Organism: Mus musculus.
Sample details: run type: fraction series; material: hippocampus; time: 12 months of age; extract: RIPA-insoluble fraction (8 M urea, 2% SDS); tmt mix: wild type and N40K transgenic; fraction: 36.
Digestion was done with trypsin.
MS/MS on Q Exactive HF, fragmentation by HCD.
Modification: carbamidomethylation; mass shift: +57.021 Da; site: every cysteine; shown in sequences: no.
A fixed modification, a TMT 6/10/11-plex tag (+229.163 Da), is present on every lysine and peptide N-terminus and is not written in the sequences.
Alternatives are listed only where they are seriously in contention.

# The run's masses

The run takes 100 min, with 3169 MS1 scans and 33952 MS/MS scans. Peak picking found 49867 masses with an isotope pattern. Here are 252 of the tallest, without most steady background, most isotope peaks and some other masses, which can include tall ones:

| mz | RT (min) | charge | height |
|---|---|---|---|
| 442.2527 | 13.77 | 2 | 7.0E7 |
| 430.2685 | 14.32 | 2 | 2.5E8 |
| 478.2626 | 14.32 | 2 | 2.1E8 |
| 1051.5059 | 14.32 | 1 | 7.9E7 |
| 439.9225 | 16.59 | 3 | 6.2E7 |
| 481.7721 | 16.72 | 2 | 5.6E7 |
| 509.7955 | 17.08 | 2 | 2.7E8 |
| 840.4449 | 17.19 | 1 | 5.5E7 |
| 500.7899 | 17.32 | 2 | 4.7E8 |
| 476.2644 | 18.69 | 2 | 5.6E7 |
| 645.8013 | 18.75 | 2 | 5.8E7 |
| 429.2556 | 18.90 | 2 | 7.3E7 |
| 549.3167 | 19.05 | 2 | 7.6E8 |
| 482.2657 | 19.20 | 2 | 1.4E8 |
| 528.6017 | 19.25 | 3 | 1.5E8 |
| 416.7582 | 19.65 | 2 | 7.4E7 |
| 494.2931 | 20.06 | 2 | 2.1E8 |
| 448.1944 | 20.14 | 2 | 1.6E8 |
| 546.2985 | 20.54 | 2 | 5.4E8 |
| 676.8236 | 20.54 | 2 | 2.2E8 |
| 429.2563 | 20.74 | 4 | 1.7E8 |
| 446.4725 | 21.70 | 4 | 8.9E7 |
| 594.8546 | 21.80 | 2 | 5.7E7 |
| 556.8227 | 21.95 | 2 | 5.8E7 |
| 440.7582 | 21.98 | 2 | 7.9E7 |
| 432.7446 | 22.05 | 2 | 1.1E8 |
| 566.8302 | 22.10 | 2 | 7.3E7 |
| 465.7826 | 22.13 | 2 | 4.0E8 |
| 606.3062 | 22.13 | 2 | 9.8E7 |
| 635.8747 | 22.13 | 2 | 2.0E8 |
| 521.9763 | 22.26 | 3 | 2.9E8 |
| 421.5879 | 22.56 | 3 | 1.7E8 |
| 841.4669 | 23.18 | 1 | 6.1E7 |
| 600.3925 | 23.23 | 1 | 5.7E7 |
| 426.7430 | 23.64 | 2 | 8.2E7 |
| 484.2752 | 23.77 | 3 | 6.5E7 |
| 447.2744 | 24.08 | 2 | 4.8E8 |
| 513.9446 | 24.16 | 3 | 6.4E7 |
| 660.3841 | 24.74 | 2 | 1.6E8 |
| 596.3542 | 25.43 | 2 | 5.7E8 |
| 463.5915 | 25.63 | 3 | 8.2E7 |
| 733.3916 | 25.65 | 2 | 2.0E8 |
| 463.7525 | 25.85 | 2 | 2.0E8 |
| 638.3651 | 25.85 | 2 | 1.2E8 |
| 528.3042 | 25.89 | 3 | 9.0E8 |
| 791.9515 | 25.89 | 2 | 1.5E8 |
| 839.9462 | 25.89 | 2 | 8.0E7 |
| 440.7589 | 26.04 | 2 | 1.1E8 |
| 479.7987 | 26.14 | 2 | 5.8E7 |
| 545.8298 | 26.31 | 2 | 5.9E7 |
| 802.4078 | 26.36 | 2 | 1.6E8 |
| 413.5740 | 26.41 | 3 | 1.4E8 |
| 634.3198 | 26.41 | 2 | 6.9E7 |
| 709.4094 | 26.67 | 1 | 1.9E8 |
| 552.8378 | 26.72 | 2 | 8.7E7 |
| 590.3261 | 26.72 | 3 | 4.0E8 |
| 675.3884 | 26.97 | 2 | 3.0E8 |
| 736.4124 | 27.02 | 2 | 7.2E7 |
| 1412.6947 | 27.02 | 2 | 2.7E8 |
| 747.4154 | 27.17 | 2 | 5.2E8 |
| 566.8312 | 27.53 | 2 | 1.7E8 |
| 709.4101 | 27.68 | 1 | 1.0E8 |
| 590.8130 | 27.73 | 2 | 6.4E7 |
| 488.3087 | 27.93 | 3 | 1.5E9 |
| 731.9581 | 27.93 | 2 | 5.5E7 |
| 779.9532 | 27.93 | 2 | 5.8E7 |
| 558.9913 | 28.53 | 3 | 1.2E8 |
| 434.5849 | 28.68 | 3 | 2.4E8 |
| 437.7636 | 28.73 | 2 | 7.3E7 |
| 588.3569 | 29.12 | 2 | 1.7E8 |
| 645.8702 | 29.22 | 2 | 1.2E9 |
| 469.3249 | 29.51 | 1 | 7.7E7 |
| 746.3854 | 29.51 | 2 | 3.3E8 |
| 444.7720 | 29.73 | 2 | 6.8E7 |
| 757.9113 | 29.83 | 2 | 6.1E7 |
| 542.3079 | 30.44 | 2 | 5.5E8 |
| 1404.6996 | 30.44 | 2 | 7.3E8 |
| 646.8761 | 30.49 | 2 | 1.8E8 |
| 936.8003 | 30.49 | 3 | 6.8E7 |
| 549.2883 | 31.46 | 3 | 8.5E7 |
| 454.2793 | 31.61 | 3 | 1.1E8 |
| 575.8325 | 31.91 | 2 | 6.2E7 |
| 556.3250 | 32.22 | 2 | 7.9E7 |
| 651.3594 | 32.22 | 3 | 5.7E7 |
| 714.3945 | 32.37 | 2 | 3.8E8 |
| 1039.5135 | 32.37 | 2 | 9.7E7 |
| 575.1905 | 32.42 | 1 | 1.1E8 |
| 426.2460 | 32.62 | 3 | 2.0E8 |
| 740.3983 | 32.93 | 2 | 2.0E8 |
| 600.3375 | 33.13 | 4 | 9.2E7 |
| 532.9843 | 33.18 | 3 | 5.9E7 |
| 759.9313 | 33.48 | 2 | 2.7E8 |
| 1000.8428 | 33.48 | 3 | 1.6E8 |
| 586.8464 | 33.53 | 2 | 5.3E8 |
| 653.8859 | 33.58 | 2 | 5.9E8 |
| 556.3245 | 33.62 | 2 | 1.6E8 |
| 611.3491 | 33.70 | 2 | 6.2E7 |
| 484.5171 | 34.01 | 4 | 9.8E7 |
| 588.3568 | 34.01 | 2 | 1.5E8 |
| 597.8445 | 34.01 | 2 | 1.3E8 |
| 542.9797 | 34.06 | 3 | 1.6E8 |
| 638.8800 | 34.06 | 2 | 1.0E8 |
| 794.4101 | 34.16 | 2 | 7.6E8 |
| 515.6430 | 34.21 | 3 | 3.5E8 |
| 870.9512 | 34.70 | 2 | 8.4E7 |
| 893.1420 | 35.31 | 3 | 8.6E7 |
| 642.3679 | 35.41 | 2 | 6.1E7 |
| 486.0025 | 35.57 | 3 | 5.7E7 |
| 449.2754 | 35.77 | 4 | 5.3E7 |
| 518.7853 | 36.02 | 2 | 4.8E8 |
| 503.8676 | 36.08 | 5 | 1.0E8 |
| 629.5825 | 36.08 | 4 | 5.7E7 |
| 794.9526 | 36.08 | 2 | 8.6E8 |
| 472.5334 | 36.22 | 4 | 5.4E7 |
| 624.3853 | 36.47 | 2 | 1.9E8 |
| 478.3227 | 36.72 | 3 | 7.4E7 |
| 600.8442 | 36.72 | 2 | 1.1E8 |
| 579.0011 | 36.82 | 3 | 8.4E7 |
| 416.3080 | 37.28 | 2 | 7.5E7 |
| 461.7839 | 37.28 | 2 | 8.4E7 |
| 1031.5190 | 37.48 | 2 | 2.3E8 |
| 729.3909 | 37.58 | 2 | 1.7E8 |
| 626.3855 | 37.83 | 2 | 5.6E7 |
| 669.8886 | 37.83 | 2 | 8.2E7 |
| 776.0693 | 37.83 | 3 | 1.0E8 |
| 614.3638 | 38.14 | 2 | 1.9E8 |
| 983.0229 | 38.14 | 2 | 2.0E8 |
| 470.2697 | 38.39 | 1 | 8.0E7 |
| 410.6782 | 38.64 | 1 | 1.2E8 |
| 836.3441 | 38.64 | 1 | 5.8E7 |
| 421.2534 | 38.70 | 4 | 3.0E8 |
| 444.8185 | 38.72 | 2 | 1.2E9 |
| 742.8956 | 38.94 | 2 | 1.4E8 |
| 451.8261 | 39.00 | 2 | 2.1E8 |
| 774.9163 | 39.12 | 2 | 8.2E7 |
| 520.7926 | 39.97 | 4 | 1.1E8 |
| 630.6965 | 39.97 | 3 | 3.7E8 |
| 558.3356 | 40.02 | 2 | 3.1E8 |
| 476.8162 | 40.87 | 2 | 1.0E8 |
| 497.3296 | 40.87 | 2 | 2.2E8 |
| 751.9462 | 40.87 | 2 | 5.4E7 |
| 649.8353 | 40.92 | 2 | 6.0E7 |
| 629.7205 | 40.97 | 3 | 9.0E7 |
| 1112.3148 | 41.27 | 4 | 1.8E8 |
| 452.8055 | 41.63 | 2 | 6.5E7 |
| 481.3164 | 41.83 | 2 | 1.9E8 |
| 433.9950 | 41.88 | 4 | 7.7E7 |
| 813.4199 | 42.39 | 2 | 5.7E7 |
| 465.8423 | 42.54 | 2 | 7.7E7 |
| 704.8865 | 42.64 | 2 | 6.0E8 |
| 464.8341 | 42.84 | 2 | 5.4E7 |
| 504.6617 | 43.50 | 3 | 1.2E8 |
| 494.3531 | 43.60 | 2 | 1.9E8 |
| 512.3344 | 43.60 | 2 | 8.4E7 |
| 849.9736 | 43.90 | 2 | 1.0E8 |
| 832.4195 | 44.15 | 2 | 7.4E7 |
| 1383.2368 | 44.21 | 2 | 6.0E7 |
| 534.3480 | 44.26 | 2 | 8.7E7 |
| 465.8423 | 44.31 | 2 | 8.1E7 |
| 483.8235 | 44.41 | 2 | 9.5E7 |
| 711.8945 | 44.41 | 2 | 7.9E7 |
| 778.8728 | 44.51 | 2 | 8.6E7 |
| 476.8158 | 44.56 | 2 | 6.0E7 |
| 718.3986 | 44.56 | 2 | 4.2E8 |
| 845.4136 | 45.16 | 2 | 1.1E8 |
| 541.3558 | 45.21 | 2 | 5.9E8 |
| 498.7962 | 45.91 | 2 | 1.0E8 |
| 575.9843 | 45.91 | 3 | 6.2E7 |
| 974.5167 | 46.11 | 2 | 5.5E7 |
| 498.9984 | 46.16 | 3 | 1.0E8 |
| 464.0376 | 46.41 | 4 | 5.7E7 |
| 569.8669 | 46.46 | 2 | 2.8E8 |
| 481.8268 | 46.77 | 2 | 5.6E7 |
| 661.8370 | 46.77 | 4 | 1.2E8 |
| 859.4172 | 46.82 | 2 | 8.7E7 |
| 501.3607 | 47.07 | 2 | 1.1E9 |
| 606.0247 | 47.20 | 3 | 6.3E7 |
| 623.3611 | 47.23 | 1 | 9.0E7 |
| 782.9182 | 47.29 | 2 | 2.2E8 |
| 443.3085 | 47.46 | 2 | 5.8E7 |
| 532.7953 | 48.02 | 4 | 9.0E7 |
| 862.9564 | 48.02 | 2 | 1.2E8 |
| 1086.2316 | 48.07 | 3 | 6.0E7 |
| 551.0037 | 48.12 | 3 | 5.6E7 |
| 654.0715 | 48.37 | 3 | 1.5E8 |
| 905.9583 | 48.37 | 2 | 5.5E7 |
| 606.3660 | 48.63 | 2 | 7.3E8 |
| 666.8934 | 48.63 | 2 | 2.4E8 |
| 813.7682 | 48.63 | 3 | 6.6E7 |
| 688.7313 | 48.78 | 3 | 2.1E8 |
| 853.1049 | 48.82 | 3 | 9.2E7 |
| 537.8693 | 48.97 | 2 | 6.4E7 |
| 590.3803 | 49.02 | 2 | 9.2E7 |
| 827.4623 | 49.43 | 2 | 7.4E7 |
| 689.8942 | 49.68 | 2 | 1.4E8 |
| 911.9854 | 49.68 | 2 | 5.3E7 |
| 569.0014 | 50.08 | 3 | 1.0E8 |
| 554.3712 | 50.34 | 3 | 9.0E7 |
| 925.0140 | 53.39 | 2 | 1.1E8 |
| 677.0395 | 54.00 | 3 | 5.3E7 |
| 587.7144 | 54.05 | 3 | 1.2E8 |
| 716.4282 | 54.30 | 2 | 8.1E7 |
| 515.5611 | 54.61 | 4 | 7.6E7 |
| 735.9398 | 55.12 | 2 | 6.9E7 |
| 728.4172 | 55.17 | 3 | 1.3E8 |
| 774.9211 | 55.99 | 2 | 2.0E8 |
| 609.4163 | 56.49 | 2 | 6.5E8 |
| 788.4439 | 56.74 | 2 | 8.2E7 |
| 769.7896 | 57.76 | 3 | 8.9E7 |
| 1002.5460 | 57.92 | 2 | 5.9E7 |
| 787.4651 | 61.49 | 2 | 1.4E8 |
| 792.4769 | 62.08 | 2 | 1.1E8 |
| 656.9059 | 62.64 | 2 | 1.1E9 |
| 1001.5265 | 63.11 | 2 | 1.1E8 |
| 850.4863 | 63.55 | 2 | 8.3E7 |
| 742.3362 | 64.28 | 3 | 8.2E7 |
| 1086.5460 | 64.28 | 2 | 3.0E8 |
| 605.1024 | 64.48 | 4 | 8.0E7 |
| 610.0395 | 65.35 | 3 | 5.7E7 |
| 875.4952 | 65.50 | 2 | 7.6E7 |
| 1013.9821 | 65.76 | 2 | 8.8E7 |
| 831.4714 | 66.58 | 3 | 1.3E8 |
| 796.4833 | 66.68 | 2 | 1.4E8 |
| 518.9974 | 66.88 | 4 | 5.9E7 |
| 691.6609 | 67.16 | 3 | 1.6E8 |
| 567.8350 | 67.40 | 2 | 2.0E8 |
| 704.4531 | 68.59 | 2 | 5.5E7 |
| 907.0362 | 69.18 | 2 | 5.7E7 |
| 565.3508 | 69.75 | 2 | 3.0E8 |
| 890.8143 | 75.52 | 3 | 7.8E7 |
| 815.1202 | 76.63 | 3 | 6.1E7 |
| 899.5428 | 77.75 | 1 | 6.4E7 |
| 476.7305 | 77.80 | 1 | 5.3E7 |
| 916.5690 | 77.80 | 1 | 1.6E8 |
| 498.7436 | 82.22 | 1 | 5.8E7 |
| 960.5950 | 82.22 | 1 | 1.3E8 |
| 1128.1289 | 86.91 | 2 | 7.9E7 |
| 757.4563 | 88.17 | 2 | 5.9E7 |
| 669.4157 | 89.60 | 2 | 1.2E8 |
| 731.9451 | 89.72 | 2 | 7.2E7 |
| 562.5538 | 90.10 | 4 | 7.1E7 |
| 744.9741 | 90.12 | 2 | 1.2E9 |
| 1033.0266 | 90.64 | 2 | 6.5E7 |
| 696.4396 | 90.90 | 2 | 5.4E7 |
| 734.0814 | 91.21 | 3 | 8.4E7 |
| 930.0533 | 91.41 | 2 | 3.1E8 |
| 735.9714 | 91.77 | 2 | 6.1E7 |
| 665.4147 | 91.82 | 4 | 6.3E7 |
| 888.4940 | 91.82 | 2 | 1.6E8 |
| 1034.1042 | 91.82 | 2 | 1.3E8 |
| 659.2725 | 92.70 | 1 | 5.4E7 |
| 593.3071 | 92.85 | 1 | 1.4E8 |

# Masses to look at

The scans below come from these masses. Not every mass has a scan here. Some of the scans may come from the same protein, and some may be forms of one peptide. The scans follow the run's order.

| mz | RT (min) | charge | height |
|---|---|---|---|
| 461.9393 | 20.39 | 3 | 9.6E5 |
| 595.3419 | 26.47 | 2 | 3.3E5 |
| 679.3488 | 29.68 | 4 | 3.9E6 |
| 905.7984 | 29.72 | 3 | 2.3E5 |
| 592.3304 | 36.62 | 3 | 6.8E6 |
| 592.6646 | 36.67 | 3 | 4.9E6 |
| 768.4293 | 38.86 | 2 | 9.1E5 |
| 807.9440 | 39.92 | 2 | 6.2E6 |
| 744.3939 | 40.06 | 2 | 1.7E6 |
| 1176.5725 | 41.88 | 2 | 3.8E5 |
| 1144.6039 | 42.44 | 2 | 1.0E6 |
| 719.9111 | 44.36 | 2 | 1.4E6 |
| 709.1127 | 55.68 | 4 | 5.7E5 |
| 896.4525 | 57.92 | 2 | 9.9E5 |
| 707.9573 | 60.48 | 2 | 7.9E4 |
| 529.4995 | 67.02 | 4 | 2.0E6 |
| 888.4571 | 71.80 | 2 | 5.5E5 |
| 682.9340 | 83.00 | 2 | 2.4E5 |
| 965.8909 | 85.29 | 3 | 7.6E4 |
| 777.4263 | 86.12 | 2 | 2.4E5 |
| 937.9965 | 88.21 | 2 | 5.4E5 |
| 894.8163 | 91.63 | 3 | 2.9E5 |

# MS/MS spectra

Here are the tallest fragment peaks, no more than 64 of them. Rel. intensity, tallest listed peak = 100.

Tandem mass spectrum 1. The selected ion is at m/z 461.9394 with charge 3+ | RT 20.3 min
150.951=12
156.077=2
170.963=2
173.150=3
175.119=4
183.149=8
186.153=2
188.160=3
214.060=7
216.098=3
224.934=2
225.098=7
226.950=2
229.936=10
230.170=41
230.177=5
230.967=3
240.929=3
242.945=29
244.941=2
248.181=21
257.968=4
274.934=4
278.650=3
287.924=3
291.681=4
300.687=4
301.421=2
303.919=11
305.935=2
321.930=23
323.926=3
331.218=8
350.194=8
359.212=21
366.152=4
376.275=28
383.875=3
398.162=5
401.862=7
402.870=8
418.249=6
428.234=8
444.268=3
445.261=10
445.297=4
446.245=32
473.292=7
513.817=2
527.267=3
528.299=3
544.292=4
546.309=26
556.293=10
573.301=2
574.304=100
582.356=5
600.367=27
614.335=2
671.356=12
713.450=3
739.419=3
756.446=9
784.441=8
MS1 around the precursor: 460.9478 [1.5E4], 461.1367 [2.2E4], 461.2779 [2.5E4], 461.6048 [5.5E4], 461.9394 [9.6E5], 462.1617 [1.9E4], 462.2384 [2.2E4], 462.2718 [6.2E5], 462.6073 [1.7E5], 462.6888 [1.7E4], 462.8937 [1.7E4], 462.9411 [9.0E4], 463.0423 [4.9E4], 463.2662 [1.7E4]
Peaks accounted for: b3 = 574.304 | cleaved tag = 230.170 | b2 = 446.245 | y1 = 376.275 | y3 = 600.367 | a3 = 546.309 | b1 = 359.212 | b4 = 671.356 | b3-H2O = 556.293 | a5 = 756.446 | b2-H2O = 428.234 | a1 = 331.218 | b5 = 784.441 | int(HS) = 225.098 | a2 = 418.249 | y3-H2O = 582.356 | y3-H2O^2 = 291.681 | y3^2 = 300.687 | y2-H2O = 445.297 | int(SQ) = 216.098 | y4 = 713.450
Proposed sequence: ESQPLHSK
Probability: 99%
Not ruled out: nothing close

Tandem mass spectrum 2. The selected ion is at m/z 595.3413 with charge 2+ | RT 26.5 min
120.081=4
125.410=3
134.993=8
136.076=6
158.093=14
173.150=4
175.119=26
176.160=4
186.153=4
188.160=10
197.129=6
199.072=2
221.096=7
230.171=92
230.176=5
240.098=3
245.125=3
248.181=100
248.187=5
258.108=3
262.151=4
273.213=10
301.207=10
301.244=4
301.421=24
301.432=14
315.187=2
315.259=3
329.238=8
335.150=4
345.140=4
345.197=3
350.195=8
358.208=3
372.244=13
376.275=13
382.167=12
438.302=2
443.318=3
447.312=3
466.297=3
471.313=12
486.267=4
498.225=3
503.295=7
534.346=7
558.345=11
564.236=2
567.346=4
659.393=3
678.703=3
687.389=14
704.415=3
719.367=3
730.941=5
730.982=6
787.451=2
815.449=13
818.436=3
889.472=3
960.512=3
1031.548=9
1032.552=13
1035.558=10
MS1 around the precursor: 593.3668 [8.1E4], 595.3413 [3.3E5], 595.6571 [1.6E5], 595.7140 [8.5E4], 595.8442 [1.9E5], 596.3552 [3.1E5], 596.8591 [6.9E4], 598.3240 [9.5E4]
Peaks accounted for: cleaved tag = 230.171 | y1 = 175.119 | b5 = 687.389 | y1-NH3 = 158.093 | b6 = 815.449 | b2 = 372.244 | b3 = 471.313 | b4 = 558.345 | b1 = 301.207 | a1 = 273.213 | y4 = 503.295 | int(SEQ) = 345.140 | y4-NH3 = 486.267 | y2 = 262.151 | y7 = 818.436 | y2-NH3 = 245.125 | y8 = 889.472 | a5 = 659.393 | y6 = 719.367 | y3-NH3 = 358.208 | a3 = 443.318 | a6 = 787.451
Proposed sequence: AAVSEQLSR
Probability: 99%
Not ruled out: nothing close

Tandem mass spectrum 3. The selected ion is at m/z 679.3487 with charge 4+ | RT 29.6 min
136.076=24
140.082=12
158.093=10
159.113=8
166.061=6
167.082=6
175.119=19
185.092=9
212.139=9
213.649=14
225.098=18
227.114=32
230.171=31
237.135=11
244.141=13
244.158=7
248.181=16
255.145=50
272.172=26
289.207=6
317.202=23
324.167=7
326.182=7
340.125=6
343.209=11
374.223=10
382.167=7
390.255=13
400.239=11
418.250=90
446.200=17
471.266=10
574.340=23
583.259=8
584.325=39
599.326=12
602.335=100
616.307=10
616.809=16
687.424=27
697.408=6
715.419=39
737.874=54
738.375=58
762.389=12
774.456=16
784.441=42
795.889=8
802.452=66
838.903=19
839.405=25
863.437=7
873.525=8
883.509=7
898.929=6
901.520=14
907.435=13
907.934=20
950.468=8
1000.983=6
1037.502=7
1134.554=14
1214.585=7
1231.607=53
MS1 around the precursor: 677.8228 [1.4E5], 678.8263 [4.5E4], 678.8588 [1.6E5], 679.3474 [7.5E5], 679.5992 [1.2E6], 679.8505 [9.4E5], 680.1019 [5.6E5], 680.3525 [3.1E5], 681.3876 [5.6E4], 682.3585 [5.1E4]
Peaks accounted for: b4 = 602.335 | b2 = 418.250 | b6 = 802.452 | y13^2 iso1 = 738.375 | y13^2 = 737.874 | y11 = 1231.607 | y2-NH3 = 255.145 | b6-H2O = 784.441 | b5 = 715.419 | b4-H2O = 584.325 | cleaved tag = 230.171 | a5 = 687.424 | y2 = 272.172 | y15^2 iso1 = 839.405 | immonium Y = 136.076 | a4 = 574.340 | b1 = 317.202 | y16^2 iso1 = 907.934 | y1 = 175.119 | y15^2 = 838.903 | int(HS) = 225.098 | int(SDSR) = 446.200 | a6 = 774.456 | b7 = 901.520 | y10 = 1134.554 | a2 = 390.255 | y16^2 = 907.435 | int(SR) = 244.141 | y6 = 762.389 | y5 = 599.326 | y3 = 343.209 | int(VH) = 237.135 | b2-H2O = 400.239 | y4 = 471.266 | y11^2 = 616.307 | y1-NH3 = 158.093 | int(PS) = 185.092 | a7 = 873.525 | y8 = 950.468 | b7-H2O = 883.509 | int(SVH) = 324.167 | y3-NH3 = 326.182 | y9 = 1037.502 | y11-NH3 = 1214.585 | y7 = 863.437 | int(HSD) = 340.125 | b5-H2O = 697.408 | a1 = 289.207 | int(PS-H2O) = 167.082
Proposed sequence: STPSLSVHSDSRPPSSTYQQAPR
Probability: 99%
Not ruled out: nothing close

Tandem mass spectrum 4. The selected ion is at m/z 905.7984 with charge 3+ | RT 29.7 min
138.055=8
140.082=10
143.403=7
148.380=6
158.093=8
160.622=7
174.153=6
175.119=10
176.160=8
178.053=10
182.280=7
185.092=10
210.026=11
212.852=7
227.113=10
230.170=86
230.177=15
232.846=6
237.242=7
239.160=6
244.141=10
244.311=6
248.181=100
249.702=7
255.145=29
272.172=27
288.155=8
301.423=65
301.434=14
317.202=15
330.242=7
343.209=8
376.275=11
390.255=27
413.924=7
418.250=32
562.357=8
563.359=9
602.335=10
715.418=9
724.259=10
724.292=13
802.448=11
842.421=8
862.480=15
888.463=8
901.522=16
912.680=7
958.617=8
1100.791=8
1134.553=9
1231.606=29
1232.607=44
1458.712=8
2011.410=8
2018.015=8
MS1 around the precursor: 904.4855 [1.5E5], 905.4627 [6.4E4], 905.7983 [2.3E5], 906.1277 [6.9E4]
Peaks accounted for: cleaved tag = 230.170 | y11 iso1 = 1232.607 | b2 = 418.250 | y11 = 1231.606 | y2-NH3 = 255.145 | y2 = 272.172 | a2 = 390.255 | b7 = 901.522 | b1 = 317.202 | b6 = 802.448 | b4 = 602.335 | y1 = 175.119 | b5 = 715.418 | y10 = 1134.553 | y3 = 343.209 | int(SLS) = 288.155 | y1-NH3 = 158.093
Proposed sequence: STPSLSVHSDSRPPSSTYQQAPR with an M+1 precursor
Probability: 99%
Not ruled out: nothing close

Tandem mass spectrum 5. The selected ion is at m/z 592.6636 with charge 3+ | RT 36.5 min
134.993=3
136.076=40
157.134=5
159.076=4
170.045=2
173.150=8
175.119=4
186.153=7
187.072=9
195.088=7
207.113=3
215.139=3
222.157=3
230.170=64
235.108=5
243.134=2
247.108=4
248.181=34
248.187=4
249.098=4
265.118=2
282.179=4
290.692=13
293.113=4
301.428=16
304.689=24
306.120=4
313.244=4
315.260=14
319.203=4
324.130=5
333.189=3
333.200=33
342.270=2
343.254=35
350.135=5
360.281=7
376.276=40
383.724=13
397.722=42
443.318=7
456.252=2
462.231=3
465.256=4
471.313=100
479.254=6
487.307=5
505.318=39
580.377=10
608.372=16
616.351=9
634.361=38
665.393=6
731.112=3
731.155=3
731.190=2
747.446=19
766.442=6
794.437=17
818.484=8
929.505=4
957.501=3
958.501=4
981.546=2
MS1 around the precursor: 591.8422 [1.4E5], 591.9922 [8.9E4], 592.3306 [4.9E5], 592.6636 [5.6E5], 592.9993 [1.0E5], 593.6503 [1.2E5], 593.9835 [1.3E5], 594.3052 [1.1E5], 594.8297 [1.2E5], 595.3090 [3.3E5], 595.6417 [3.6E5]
Peaks accounted for: b2 = 471.313 | cleaved tag = 230.170 | b5^2 = 397.722 | immonium Y = 136.076 | y1 = 376.276 | y2 = 505.318 | y3 = 634.361 | b1 = 343.254 | b4^2 = 333.200 | b3^2 = 304.689 | y4 = 747.446 | b5 = 794.437 | b3 = 608.372 | a1 = 315.260 | a3 = 580.377 | y3-H2O = 616.351 | int(GE) = 187.072 | y5 = 818.484 | int(HG) = 195.088 | a2 = 443.318 | b6^2 = 479.254 | b4 = 665.393 | a5 = 766.442 | int(GEY) = 350.135 | int(YA) = 235.108 | y2-H2O = 487.307 | int(HGE) = 324.130 | int(HGE-H2O) = 306.120 | b6 iso1 = 958.501 | int(EY) = 293.113 | a6 = 929.505 | int(GE-CO) = 159.076 | int(YA-CO) = 207.113 | int(LE-CO) = 215.139 | b6 = 957.501 | int(EY-CO) = 265.118 | y6 = 981.546 | int(LE) = 243.134
Proposed sequence: IQHGEYALEEK with an M+1 precursor
Probability: 99%
Not ruled out: nothing close

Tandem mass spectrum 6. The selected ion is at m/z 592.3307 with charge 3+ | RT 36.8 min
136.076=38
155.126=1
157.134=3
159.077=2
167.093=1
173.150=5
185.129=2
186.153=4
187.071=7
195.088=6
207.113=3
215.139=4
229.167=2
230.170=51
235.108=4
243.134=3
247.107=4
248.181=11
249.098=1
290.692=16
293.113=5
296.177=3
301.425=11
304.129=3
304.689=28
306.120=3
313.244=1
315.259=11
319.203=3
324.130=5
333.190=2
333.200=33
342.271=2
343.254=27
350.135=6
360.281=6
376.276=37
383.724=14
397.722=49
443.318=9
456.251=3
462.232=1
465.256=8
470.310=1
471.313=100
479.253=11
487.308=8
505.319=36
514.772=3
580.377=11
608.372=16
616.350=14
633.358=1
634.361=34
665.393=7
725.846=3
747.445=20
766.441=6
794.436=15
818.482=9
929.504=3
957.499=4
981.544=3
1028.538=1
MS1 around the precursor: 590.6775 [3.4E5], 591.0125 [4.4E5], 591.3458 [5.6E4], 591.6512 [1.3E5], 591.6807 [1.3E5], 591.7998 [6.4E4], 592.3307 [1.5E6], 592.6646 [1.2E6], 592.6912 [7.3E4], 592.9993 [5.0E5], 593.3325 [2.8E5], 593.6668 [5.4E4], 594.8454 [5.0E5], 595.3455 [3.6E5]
Peaks accounted for: b2 = 471.313 | cleaved tag = 230.170 | b5^2 = 397.722 | immonium Y = 136.076 | y1 = 376.276 | y2 = 505.319 | y3 = 634.361 | b4^2 = 333.200 | b3^2 = 304.689 | b1 = 343.254 | y4 = 747.445 | b3 = 608.372 | b5 = 794.436 | y3-H2O = 616.350 | a3 = 580.377 | a1 = 315.259 | b6^2 = 479.253 | a2 = 443.318 | y5 = 818.482 | y2-H2O = 487.308 | b4 = 665.393 | int(GE) = 187.071 | a5 = 766.441 | int(GEY) = 350.135 | int(HG) = 195.088 | int(HGE) = 324.130 | int(EY) = 293.113 | int(YA) = 235.108 | int(LE-CO) = 215.139 | b6 = 957.499 | a6 = 929.504 | b3-NH3^2 = 296.177 | int(YA-CO) = 207.113 | int(AL-CO) = 157.134 | int(HGE-H2O) = 306.120 | int(LE) = 243.134 | y6 = 981.544 | b7^2 = 514.772 | int(AL) = 185.129 | int(GE-CO) = 159.077 | b7 = 1028.538 | int(HG-CO) = 167.093
Proposed sequence: IQHGEYALEEK
Probability: 99%
Not ruled out: nothing close

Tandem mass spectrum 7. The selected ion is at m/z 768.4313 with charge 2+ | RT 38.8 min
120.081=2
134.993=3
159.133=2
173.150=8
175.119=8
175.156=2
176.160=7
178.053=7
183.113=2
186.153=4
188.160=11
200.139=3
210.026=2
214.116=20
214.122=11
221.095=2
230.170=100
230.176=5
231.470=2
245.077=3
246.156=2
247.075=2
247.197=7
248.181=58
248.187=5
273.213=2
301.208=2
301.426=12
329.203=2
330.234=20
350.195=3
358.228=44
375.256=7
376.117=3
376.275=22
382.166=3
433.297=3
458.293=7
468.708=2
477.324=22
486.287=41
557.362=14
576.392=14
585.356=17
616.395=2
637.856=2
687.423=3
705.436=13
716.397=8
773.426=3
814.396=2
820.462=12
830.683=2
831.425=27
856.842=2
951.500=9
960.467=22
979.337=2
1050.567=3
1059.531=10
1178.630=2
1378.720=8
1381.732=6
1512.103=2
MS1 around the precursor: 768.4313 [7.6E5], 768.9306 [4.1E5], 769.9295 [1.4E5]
Peaks accounted for: cleaved tag = 230.170 | b1 = 358.228 | b2 = 486.287 | b5 = 831.425 | y1 = 376.275 | b6 = 960.467 | y2 = 477.324 | a1 = 330.234 | b3 = 585.356 | y3 = 576.392 | a3 = 557.362 | y4 = 705.436 | y5 = 820.462 | b7 = 1059.531 | y6 = 951.500 | b4 = 716.397 | a2 = 458.293 | y4-H2O = 687.423 | y7 = 1050.567 | int(DE) = 245.077 | int(MDE) = 376.117 | y8 = 1178.630 | b5-NH3 = 814.396 | int(MD) = 247.075
Proposed sequence: QQVMDEVTK
Probability: 99%
Not ruled out: nothing close

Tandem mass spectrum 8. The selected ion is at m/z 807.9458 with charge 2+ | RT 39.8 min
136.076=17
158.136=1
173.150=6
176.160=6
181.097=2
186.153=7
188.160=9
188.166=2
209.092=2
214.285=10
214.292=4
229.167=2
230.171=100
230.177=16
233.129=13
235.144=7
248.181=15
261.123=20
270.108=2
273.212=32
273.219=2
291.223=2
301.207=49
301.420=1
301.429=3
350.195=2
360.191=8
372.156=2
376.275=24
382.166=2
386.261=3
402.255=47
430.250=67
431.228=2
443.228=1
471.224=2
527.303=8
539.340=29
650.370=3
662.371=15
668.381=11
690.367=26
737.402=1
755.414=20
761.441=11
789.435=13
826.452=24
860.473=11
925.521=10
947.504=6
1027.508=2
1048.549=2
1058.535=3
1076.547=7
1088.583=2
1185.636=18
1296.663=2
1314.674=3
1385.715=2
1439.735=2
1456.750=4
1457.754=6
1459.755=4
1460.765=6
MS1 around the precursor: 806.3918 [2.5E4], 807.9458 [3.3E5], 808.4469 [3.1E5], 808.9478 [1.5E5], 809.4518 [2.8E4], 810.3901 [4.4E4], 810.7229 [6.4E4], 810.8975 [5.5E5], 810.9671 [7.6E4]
Peaks accounted for: cleaved tag = 230.171 | b2 = 430.250 | b1 = 301.207 | a2 = 402.255 | a1 = 273.212 | y2 = 539.340 | b4 = 690.367 | y5 = 826.452 | y1 = 376.275 | int(PY) = 261.123 | y4 = 755.414 | y8 = 1185.636 | immonium Y = 136.076 | a4 = 662.371 | int(PY-CO) = 233.129 | b5 = 789.435 | y3 = 668.381 | a5 = 761.441 | b6 = 860.473 | y6 = 925.521 | b3 = 527.303 | int(PYV) = 360.191 | b8 = 1076.547 | b7 = 947.504 | b8-H2O = 1058.535 | y3-H2O = 650.370 | y9 = 1314.674 | int(PYVA) = 431.228 | a8 = 1048.549 | y7 = 1088.583 | y9-H2O = 1296.663 | y4-H2O = 737.402
Proposed sequence: AEPYVASEYK
Probability: 99%
Not ruled out: nothing close

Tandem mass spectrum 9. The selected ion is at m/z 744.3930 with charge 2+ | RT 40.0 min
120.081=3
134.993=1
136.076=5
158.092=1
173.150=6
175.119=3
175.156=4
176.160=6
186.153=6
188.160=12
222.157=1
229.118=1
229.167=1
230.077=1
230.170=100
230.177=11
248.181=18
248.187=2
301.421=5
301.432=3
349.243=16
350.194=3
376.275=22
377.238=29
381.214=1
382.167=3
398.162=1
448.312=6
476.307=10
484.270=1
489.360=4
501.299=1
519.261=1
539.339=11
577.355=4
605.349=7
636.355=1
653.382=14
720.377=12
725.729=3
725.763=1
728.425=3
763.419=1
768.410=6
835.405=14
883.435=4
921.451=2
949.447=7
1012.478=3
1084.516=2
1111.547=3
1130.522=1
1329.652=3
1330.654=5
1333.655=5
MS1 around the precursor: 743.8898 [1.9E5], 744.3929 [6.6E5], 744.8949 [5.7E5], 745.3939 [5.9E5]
Peaks accounted for: cleaved tag = 230.170 | b1 = 377.238 | y1 = 376.275 | a1 = 349.243 | y3 = 653.382 | b5 = 835.405 | b4 = 720.377 | y2 = 539.339 | b2 = 476.307 | b6 = 949.447 | b3 = 605.349 | y4 = 768.410 | a2 = 448.312 | immonium Y = 136.076 | a3 = 577.355 | y5 = 883.435 | y7 = 1111.547 | immonium F = 120.081 | y6 = 1012.478 | a6 = 921.451 | int(VE) = 229.118 | int(DN) = 230.077 | y3-NH3 = 636.355
Proposed sequence: FVEDDNYK
Probability: 99%
Not ruled out: nothing close

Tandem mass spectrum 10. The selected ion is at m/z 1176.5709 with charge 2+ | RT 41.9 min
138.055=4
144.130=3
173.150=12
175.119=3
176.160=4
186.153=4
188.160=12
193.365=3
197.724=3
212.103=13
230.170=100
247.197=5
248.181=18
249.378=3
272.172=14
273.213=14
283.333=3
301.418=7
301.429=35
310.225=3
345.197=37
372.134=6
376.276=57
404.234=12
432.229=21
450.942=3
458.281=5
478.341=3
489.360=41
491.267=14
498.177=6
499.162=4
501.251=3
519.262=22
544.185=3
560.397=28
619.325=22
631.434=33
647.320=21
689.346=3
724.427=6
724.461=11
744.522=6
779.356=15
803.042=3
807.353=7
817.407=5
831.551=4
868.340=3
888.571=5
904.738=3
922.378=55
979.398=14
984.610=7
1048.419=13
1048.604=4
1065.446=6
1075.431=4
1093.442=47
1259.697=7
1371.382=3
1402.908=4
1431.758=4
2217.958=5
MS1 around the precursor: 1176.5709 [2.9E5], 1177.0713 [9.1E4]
Peaks accounted for: cleaved tag = 230.170 | y1 = 376.276 | b6 = 922.378 | b8 = 1093.442 | y2 = 489.360 | b1 = 345.197 | y4 = 631.434 | y3 = 560.397 | a4 = 619.325 | b3 = 519.262 | b2 = 432.229 | b4 = 647.320 | a5 = 779.356 | b7 = 979.398 | a3 = 491.267 | int(NP) = 212.103 | a2 = 404.234 | b5 = 807.353 | y10 = 1259.697 | y5 = 744.522 | int(PNC) = 372.134 | a8 = 1065.446 | y7 = 888.571 | y8 = 1048.604 | y6 = 831.551 | b8-H2O = 1075.431 | b3-H2O = 501.251
Proposed sequence: DSSQCN[Deamidated]GNPNCGSIAALK
Probability: 99%
Not ruled out: nothing close

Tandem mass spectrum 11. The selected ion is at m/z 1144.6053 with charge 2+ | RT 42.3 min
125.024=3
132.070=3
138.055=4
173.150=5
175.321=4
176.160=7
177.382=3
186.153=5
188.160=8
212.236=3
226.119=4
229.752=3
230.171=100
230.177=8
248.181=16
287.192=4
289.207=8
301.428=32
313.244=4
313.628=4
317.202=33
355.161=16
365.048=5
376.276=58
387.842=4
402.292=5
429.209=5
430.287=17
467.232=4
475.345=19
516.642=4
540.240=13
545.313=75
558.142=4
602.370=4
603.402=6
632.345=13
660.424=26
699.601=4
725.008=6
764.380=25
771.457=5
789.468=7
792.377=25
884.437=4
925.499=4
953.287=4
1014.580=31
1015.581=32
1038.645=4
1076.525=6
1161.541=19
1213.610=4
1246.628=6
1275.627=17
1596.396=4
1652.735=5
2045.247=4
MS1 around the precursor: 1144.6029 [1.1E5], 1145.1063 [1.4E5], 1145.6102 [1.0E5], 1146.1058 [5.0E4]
Peaks accounted for: cleaved tag = 230.171 | b3 = 545.313 | y1 = 376.276 | b1 = 317.202 | y7 iso1 = 1015.581 | y7 = 1014.580 | y4 = 660.424 | a5 = 764.380 | b5 = 792.377 | y2 = 475.345 | b9 = 1161.541 | b2 = 430.287 | int(PQE) = 355.161 | b4 = 632.345 | int(PQEGQ) = 540.240 | a1 = 289.207 | y5 = 789.468 | y3 = 603.402 | a2 = 402.292 | y5-H2O = 771.457 | int(PQ) = 226.119
Proposed sequence: SLDSCPSQGLPQEGQVK
Probability: 99%
Not ruled out: nothing close

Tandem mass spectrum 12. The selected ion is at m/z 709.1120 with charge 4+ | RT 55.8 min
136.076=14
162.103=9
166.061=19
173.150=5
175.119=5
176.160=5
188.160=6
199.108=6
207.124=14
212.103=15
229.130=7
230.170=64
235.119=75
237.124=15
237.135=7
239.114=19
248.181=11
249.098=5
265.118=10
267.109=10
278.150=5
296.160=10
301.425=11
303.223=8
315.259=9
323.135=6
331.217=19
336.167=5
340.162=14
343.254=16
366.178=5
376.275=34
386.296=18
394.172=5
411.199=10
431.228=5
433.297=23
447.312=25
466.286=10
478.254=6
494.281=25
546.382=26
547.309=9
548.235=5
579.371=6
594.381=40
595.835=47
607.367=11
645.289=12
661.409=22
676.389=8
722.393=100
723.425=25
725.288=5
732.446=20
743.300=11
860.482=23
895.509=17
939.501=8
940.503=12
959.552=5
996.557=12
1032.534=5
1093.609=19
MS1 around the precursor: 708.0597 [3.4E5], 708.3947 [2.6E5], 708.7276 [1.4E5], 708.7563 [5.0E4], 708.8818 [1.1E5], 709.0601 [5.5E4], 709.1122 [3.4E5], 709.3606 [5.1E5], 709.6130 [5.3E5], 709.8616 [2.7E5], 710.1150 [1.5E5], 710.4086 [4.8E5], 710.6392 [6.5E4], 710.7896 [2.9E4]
Peaks accounted for: b4 = 722.393 | cleaved tag = 230.170 | y3 = 594.381 | y1 = 376.275 | y2 = 447.312 | b2 = 494.281 | y4 = 723.425 | y5 = 860.482 | b1 = 331.217 | int(PNQ) = 340.162 | immonium Y = 136.076 | b3 = 607.367 | int(PHTYED) = 743.300 | int(PNQA) = 411.199 | a2 = 466.286 | a1 = 303.223 | a3 = 579.371 | int(PHT) = 336.167 | int(VHE) = 366.178 | y6 = 959.552
Proposed sequence: TYIDPHTYEDPNQAVHEFAK
Probability: 99%
Not ruled out: nothing close

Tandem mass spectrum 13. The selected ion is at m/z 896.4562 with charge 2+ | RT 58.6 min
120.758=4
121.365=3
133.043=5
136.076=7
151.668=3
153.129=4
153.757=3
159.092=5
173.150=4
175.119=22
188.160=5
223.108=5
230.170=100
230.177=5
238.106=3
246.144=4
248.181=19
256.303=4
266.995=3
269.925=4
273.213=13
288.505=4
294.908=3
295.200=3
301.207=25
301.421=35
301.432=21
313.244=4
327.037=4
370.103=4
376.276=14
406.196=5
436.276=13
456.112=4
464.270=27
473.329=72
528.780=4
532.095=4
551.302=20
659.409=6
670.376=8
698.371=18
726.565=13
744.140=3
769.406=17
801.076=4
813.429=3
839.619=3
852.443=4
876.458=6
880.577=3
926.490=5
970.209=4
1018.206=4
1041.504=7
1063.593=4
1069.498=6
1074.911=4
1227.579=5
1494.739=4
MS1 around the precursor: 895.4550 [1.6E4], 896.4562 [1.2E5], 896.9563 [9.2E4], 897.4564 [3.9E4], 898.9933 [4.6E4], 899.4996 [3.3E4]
Peaks accounted for: cleaved tag = 230.170 | y2 = 473.329 | b2 = 464.270 | b1 = 301.207 | b3 = 551.302 | b4 = 698.371 | b5 = 769.406 | y1 = 376.276 | a2 = 436.276 | a1 = 273.213 | a4 = 670.376 | immonium Y = 136.076 | b8-CH4SO = 1069.498 | y5 = 876.458 | y3 = 659.409 | immonium C(cam) = 133.043 | immonium W = 159.092 | b6-CH4SO = 852.443
Proposed sequence: AYSFAM[Oxidation]GCWPK
Probability: 99%
Not ruled out: nothing close

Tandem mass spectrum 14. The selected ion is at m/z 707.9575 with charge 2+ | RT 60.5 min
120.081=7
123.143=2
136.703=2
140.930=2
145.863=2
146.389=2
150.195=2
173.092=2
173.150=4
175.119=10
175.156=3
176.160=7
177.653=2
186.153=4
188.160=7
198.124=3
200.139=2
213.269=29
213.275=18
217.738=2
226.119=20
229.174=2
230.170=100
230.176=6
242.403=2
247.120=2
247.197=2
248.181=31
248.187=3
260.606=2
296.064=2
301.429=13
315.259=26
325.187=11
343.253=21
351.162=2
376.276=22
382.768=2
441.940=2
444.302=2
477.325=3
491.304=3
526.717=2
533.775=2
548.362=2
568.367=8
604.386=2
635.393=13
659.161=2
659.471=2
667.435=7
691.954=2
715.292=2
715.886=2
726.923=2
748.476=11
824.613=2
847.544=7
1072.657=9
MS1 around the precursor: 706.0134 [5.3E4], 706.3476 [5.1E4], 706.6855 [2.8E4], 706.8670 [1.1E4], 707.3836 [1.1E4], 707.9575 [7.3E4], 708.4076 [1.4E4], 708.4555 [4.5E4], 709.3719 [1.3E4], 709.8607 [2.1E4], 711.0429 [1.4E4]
Peaks accounted for: cleaved tag = 230.170 | a1 = 315.259 | y1 = 376.276 | b1 = 343.253 | y4 = 635.393 | int(PQV) = 325.187 | y5 = 748.476 | y8 = 1072.657 | b3 = 568.367 | y6 = 847.544 | b4 = 667.435 | y2 = 477.325 | y3 = 548.362
Proposed sequence: LPQVLSATK
Probability: 99%
Not ruled out: nothing close

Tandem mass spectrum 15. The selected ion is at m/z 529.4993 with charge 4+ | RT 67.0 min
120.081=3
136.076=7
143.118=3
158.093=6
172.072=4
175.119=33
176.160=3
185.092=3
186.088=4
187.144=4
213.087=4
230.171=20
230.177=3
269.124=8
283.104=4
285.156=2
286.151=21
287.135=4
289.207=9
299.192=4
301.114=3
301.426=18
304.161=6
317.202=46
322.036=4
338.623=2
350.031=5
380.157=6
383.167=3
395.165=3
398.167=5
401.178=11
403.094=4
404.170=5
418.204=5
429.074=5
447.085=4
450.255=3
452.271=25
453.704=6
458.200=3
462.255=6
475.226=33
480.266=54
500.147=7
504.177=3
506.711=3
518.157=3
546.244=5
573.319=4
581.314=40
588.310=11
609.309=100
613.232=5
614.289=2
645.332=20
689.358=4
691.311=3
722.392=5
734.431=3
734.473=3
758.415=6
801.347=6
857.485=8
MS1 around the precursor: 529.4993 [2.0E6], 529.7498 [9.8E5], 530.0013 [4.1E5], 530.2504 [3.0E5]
Peaks accounted for: no assignments
Proposed sequence: no reliable match

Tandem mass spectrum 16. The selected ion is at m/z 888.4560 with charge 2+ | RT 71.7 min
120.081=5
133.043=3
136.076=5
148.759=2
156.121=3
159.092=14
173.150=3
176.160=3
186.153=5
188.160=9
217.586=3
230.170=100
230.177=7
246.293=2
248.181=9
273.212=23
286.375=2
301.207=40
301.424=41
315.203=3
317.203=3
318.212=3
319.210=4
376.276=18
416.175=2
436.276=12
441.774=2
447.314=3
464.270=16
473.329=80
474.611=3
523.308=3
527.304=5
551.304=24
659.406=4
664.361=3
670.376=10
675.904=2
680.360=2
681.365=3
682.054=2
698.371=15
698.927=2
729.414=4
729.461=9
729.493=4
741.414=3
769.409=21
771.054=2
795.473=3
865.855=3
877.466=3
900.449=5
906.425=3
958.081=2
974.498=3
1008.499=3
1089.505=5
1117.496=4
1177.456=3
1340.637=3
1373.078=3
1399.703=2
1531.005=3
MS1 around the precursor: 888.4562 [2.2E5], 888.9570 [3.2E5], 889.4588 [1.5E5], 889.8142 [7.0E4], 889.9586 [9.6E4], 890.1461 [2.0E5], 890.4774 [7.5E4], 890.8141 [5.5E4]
Against scan 13, the neutral mass is about 16.00 Da lighter. Recurring here: that scan's b1, b2, b3, b4, b5, y1, y2 and y3.
Peaks accounted for: cleaved tag = 230.170 | y2 = 473.329 | b1 = 301.207 | b3 = 551.304 | a1 = 273.212 | b5 = 769.409 | y1 = 376.276 | b2 = 464.270 | b4 = 698.371 | immonium W = 159.092 | a2 = 436.276 | a4 = 670.376 | immonium F = 120.081 | b6 = 900.449 | a8 = 1089.505 | immonium Y = 136.076 | b8 = 1117.496 | y3 = 659.406 | a5 = 741.414 | immonium C(cam) = 133.043 | a3 = 523.308 | b4-H2O = 680.360
Proposed sequence: AYSFAMGCWPK
Probability: 99%
Not ruled out: nothing close

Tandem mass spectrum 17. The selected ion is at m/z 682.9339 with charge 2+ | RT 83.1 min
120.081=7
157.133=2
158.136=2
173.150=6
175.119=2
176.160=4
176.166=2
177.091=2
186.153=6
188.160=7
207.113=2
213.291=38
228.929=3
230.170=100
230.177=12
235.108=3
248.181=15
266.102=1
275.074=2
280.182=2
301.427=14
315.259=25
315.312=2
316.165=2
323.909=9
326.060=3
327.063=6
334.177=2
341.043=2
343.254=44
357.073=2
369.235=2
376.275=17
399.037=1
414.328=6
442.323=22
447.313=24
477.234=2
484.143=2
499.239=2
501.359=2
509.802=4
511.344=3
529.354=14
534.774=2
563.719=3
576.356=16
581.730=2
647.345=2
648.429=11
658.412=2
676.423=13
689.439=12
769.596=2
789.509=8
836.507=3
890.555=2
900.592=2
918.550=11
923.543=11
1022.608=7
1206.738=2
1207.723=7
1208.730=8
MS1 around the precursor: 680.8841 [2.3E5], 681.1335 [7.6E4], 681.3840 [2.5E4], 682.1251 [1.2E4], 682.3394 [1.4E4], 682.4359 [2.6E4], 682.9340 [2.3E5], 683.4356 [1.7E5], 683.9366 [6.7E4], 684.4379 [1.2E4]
Peaks accounted for: cleaved tag = 230.170 | b1 = 343.254 | a1 = 315.259 | y2 = 447.313 | b2 = 442.323 | y1 = 376.275 | y3 = 576.356 | b3 = 529.354 | b4 = 676.423 | y4 = 689.439 | a4 = 648.429 | y6 = 923.543 | b6 = 918.550 | b5 = 789.509 | y7 = 1022.608 | immonium F = 120.081 | a2 = 414.328 | b3-H2O = 511.344 | y5 = 836.507 | int(SF) = 235.108 | int(SF-CO) = 207.113 | int(VSF-H2O) = 316.165 | a3 = 501.359 | b4-H2O = 658.412 | a6 = 890.555 | int(SFLE) = 477.234 | int(VSF) = 334.177
Proposed sequence: LVSFLEAK
Probability: 99%
Not ruled out: nothing close

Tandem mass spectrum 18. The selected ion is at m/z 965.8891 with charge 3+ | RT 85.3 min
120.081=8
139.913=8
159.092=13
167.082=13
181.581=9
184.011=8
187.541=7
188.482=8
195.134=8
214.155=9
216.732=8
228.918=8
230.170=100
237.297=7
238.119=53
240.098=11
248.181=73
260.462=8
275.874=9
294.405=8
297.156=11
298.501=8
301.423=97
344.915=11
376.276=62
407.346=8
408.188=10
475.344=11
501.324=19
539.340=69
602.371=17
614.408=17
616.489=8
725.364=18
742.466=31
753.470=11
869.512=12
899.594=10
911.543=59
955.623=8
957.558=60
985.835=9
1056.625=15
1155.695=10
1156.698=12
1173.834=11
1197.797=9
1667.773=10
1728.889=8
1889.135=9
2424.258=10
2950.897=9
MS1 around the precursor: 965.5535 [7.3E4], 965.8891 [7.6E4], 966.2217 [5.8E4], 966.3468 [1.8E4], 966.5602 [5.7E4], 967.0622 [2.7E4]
Peaks accounted for: cleaved tag = 230.170 | y2 = 539.340 | y1 = 376.276 | b8 = 957.558 | y6 = 911.543 | b5 = 742.466 | b3 = 501.324 | b4 = 614.408 | b9 = 1056.625 | b10 iso1 = 1156.698 | y4 = 753.470 | int(PAQ) = 297.156 | b10 = 1155.695
Proposed sequence: ISALQSAGVVVSM[Oxidation]SPAQLGTTIYK
Probability: 90%
Not ruled out: nothing close

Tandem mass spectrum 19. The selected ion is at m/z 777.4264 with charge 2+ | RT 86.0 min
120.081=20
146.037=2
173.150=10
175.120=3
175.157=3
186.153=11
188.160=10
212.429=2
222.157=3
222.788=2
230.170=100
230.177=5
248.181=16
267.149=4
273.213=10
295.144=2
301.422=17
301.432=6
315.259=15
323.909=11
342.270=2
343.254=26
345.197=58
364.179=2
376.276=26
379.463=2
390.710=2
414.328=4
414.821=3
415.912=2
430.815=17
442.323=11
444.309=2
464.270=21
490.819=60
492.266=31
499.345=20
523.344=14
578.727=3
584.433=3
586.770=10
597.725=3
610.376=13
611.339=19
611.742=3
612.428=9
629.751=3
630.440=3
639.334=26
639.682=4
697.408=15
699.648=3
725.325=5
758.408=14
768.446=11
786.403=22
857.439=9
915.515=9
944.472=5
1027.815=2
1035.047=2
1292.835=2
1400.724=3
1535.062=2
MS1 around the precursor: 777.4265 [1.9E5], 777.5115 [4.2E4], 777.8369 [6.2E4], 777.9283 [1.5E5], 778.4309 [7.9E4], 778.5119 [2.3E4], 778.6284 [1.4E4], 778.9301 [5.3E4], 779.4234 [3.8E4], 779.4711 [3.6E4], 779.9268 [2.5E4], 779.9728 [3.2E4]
Peaks accounted for: cleaved tag = 230.170 | b1 = 345.197 | b2 = 492.266 | b3 = 639.334 | y1 = 376.276 | b4 = 786.403 | a2 = 464.270 | immonium F = 120.081 | a3 = 611.339 | y4 = 697.408 | a4 = 758.408 | y2 = 523.344 | y3 = 610.376 | y5 = 768.446 | b5 = 857.439 | y6 = 915.515 | b6 = 944.472
Proposed sequence: DFFFASSFK
Probability: 99%
Not ruled out: nothing close

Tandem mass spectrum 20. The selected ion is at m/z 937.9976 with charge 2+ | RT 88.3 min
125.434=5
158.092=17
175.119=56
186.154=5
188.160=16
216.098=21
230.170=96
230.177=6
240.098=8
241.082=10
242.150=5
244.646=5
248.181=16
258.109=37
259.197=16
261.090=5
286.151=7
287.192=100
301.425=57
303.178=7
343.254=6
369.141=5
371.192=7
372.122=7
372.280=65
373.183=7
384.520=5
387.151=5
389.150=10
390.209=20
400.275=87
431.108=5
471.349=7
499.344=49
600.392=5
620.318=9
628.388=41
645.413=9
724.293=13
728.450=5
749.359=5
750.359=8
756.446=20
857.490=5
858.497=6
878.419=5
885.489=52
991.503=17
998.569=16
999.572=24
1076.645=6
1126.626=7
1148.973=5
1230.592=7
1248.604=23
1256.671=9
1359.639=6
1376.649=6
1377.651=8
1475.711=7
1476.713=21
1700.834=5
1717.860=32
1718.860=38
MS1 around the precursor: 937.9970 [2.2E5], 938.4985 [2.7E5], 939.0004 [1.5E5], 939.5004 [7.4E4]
Peaks accounted for: b1 = 287.192 | cleaved tag = 230.170 | b2 = 400.275 | a2 = 372.280 | y1 = 175.119 | b6 = 885.489 | b3 = 499.344 | b4 = 628.388 | int(EQ) = 258.109 | int(SQ) = 216.098 | y3 = 390.209 | b5 = 756.446 | y1-NH3 = 158.092 | b7 = 998.569 | a1 = 259.197 | int(QEM) = 389.150 | y5 = 620.318 | int(EQ-H2O) = 240.098 | y11 iso1 = 1377.651 | a3 = 471.349 | y12 = 1475.711 | y3-NH3 = 373.183 | y2 = 303.178 | int(QEI) = 371.192 | y2-NH3 = 286.151 | b8 = 1126.626 | y11 = 1376.649 | a6 iso1 = 858.497 | a6 = 857.490 | int(EM) = 261.090 | int(IQ) = 242.150 | y6 = 749.359 | a5 = 728.450 | int(EQE-H2O) = 369.141 | a4 = 600.392 | int(EQE) = 387.151
Proposed sequence: GIVEQEIQEMVSQR
Probability: 99%
Not ruled out: nothing close

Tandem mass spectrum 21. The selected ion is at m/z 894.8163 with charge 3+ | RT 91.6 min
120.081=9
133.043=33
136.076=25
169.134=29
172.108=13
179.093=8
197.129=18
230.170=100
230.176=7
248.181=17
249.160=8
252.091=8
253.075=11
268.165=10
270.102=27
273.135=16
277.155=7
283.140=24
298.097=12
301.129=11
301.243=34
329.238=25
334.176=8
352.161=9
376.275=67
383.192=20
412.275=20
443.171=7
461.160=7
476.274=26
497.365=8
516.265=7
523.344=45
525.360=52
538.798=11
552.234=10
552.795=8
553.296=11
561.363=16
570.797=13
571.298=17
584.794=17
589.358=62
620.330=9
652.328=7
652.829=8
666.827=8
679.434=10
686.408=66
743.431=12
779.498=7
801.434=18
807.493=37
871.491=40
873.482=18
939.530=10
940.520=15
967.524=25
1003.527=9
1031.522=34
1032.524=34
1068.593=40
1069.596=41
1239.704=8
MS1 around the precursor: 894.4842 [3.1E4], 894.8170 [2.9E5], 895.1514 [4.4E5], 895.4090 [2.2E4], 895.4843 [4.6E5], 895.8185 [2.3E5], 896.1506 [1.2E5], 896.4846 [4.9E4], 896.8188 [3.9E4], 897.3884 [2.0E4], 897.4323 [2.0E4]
Peaks accounted for: cleaved tag = 230.170 | y1 = 376.275 | b4 = 686.408 | b3 = 589.358 | b3-CH4SO = 525.360 | y2 = 523.344 | y7 iso1 = 1069.596 | b6 = 871.491 | y7 = 1068.593 | b6-CH4SO = 807.493 | b7 iso1 = 1032.524 | b7 = 1031.522 | a1 = 301.243 | immonium C(cam) = 133.043 | b2 = 476.274 | b1 = 329.238 | immonium Y = 136.076 | b7-CH4SO = 967.524 | int(PGQ) = 283.140 | int(PVAD) = 383.192 | b2-CH4SO = 412.275 | precursor-CH4SO^3 = 873.482 | y4 = 801.434 | b8^2 = 584.794 | a3 = 561.363 | b5 = 743.431 | b5-CH4SO = 679.434 | int(LPG) = 268.165 | a7 = 1003.527 | immonium F = 120.081 | int(YLG) = 334.176 | int(PGQC) = 443.171 | int(CHY) = 461.160
Proposed sequence: VM[Oxidation]LPGQCHYLGLPVADYFK
Probability: 99%
Not ruled out: nothing close

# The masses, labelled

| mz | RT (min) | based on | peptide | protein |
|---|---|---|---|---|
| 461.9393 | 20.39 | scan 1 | ESQPLHSK | Sipa1l3 |
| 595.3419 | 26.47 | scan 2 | AAVSEQLSR | Btbd8 |
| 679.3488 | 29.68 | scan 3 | STPSLSVHSDSRPPSSTYQQAPR | Ablim2 |
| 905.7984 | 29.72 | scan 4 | STPSLSVHSDSRPPSSTYQQAPR with an M+1 precursor | Ablim2 |
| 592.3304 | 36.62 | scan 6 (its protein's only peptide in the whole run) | IQHGEYALEEK | Arhgef33 (rests on one peptide) |
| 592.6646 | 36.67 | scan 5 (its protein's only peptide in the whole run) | IQHGEYALEEK with an M+1 precursor | Arhgef33 (rests on one peptide) |
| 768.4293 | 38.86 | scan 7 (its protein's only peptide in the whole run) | QQVMDEVTK | Mcur1 (rests on one peptide) |
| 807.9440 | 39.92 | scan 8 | AEPYVASEYK | Dock9 |
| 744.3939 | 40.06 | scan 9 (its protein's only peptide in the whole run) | FVEDDNYK | Ralgps1 (or a close relative) (rests on one peptide) |
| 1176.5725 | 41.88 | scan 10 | DSSQCN[Deamidated]GNPNCGSIAALK | Btbd8 |
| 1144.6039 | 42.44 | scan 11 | SLDSCPSQGLPQEGQVK | Btbd8 |
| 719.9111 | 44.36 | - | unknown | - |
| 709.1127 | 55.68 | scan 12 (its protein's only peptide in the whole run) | TYIDPHTYEDPNQAVHEFAK | Epha5 (rests on one peptide) |
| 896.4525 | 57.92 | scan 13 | AYSFAM[Oxidation]GCWPK | Eri3 |
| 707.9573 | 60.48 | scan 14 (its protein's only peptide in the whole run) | LPQVLSATK | Cfap251 (rests on one peptide) |
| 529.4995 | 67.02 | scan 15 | unknown | - |
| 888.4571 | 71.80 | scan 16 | AYSFAMGCWPK | Eri3 |
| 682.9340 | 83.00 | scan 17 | LVSFLEAK | Htt |
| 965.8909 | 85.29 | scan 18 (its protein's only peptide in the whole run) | ISALQSAGVVVSM[Oxidation]SPAQLGTTIYK | Suclg1 (rests on one peptide) |
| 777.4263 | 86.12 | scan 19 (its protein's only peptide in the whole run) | DFFFASSFK | Lgi2 (rests on one peptide) |
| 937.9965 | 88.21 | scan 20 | GIVEQEIQEMVSQR | Htt |
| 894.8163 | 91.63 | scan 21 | VM[Oxidation]LPGQCHYLGLPVADYFK | Eri3 |

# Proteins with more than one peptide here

- Scans 2, 10 and 11: 3 peptides of BTB/POZ domain-containing protein 8 (Btbd8, D3YUB6). These scans cover residues 38-46, 1038-1055 and 1563-1579 of its 1751 residues.
- Scans 13, 16 and 21: 2 peptides of ERI1 exoribonuclease 3 (Eri3, Q8C460). These scans cover residues 252-270 and 278-288 of its 337 residues.
- Scans 17 and 20: 2 peptides of Huntingtin (Htt, P42859). These scans cover residues 859-866 and 2529-2542 of its 3119 residues.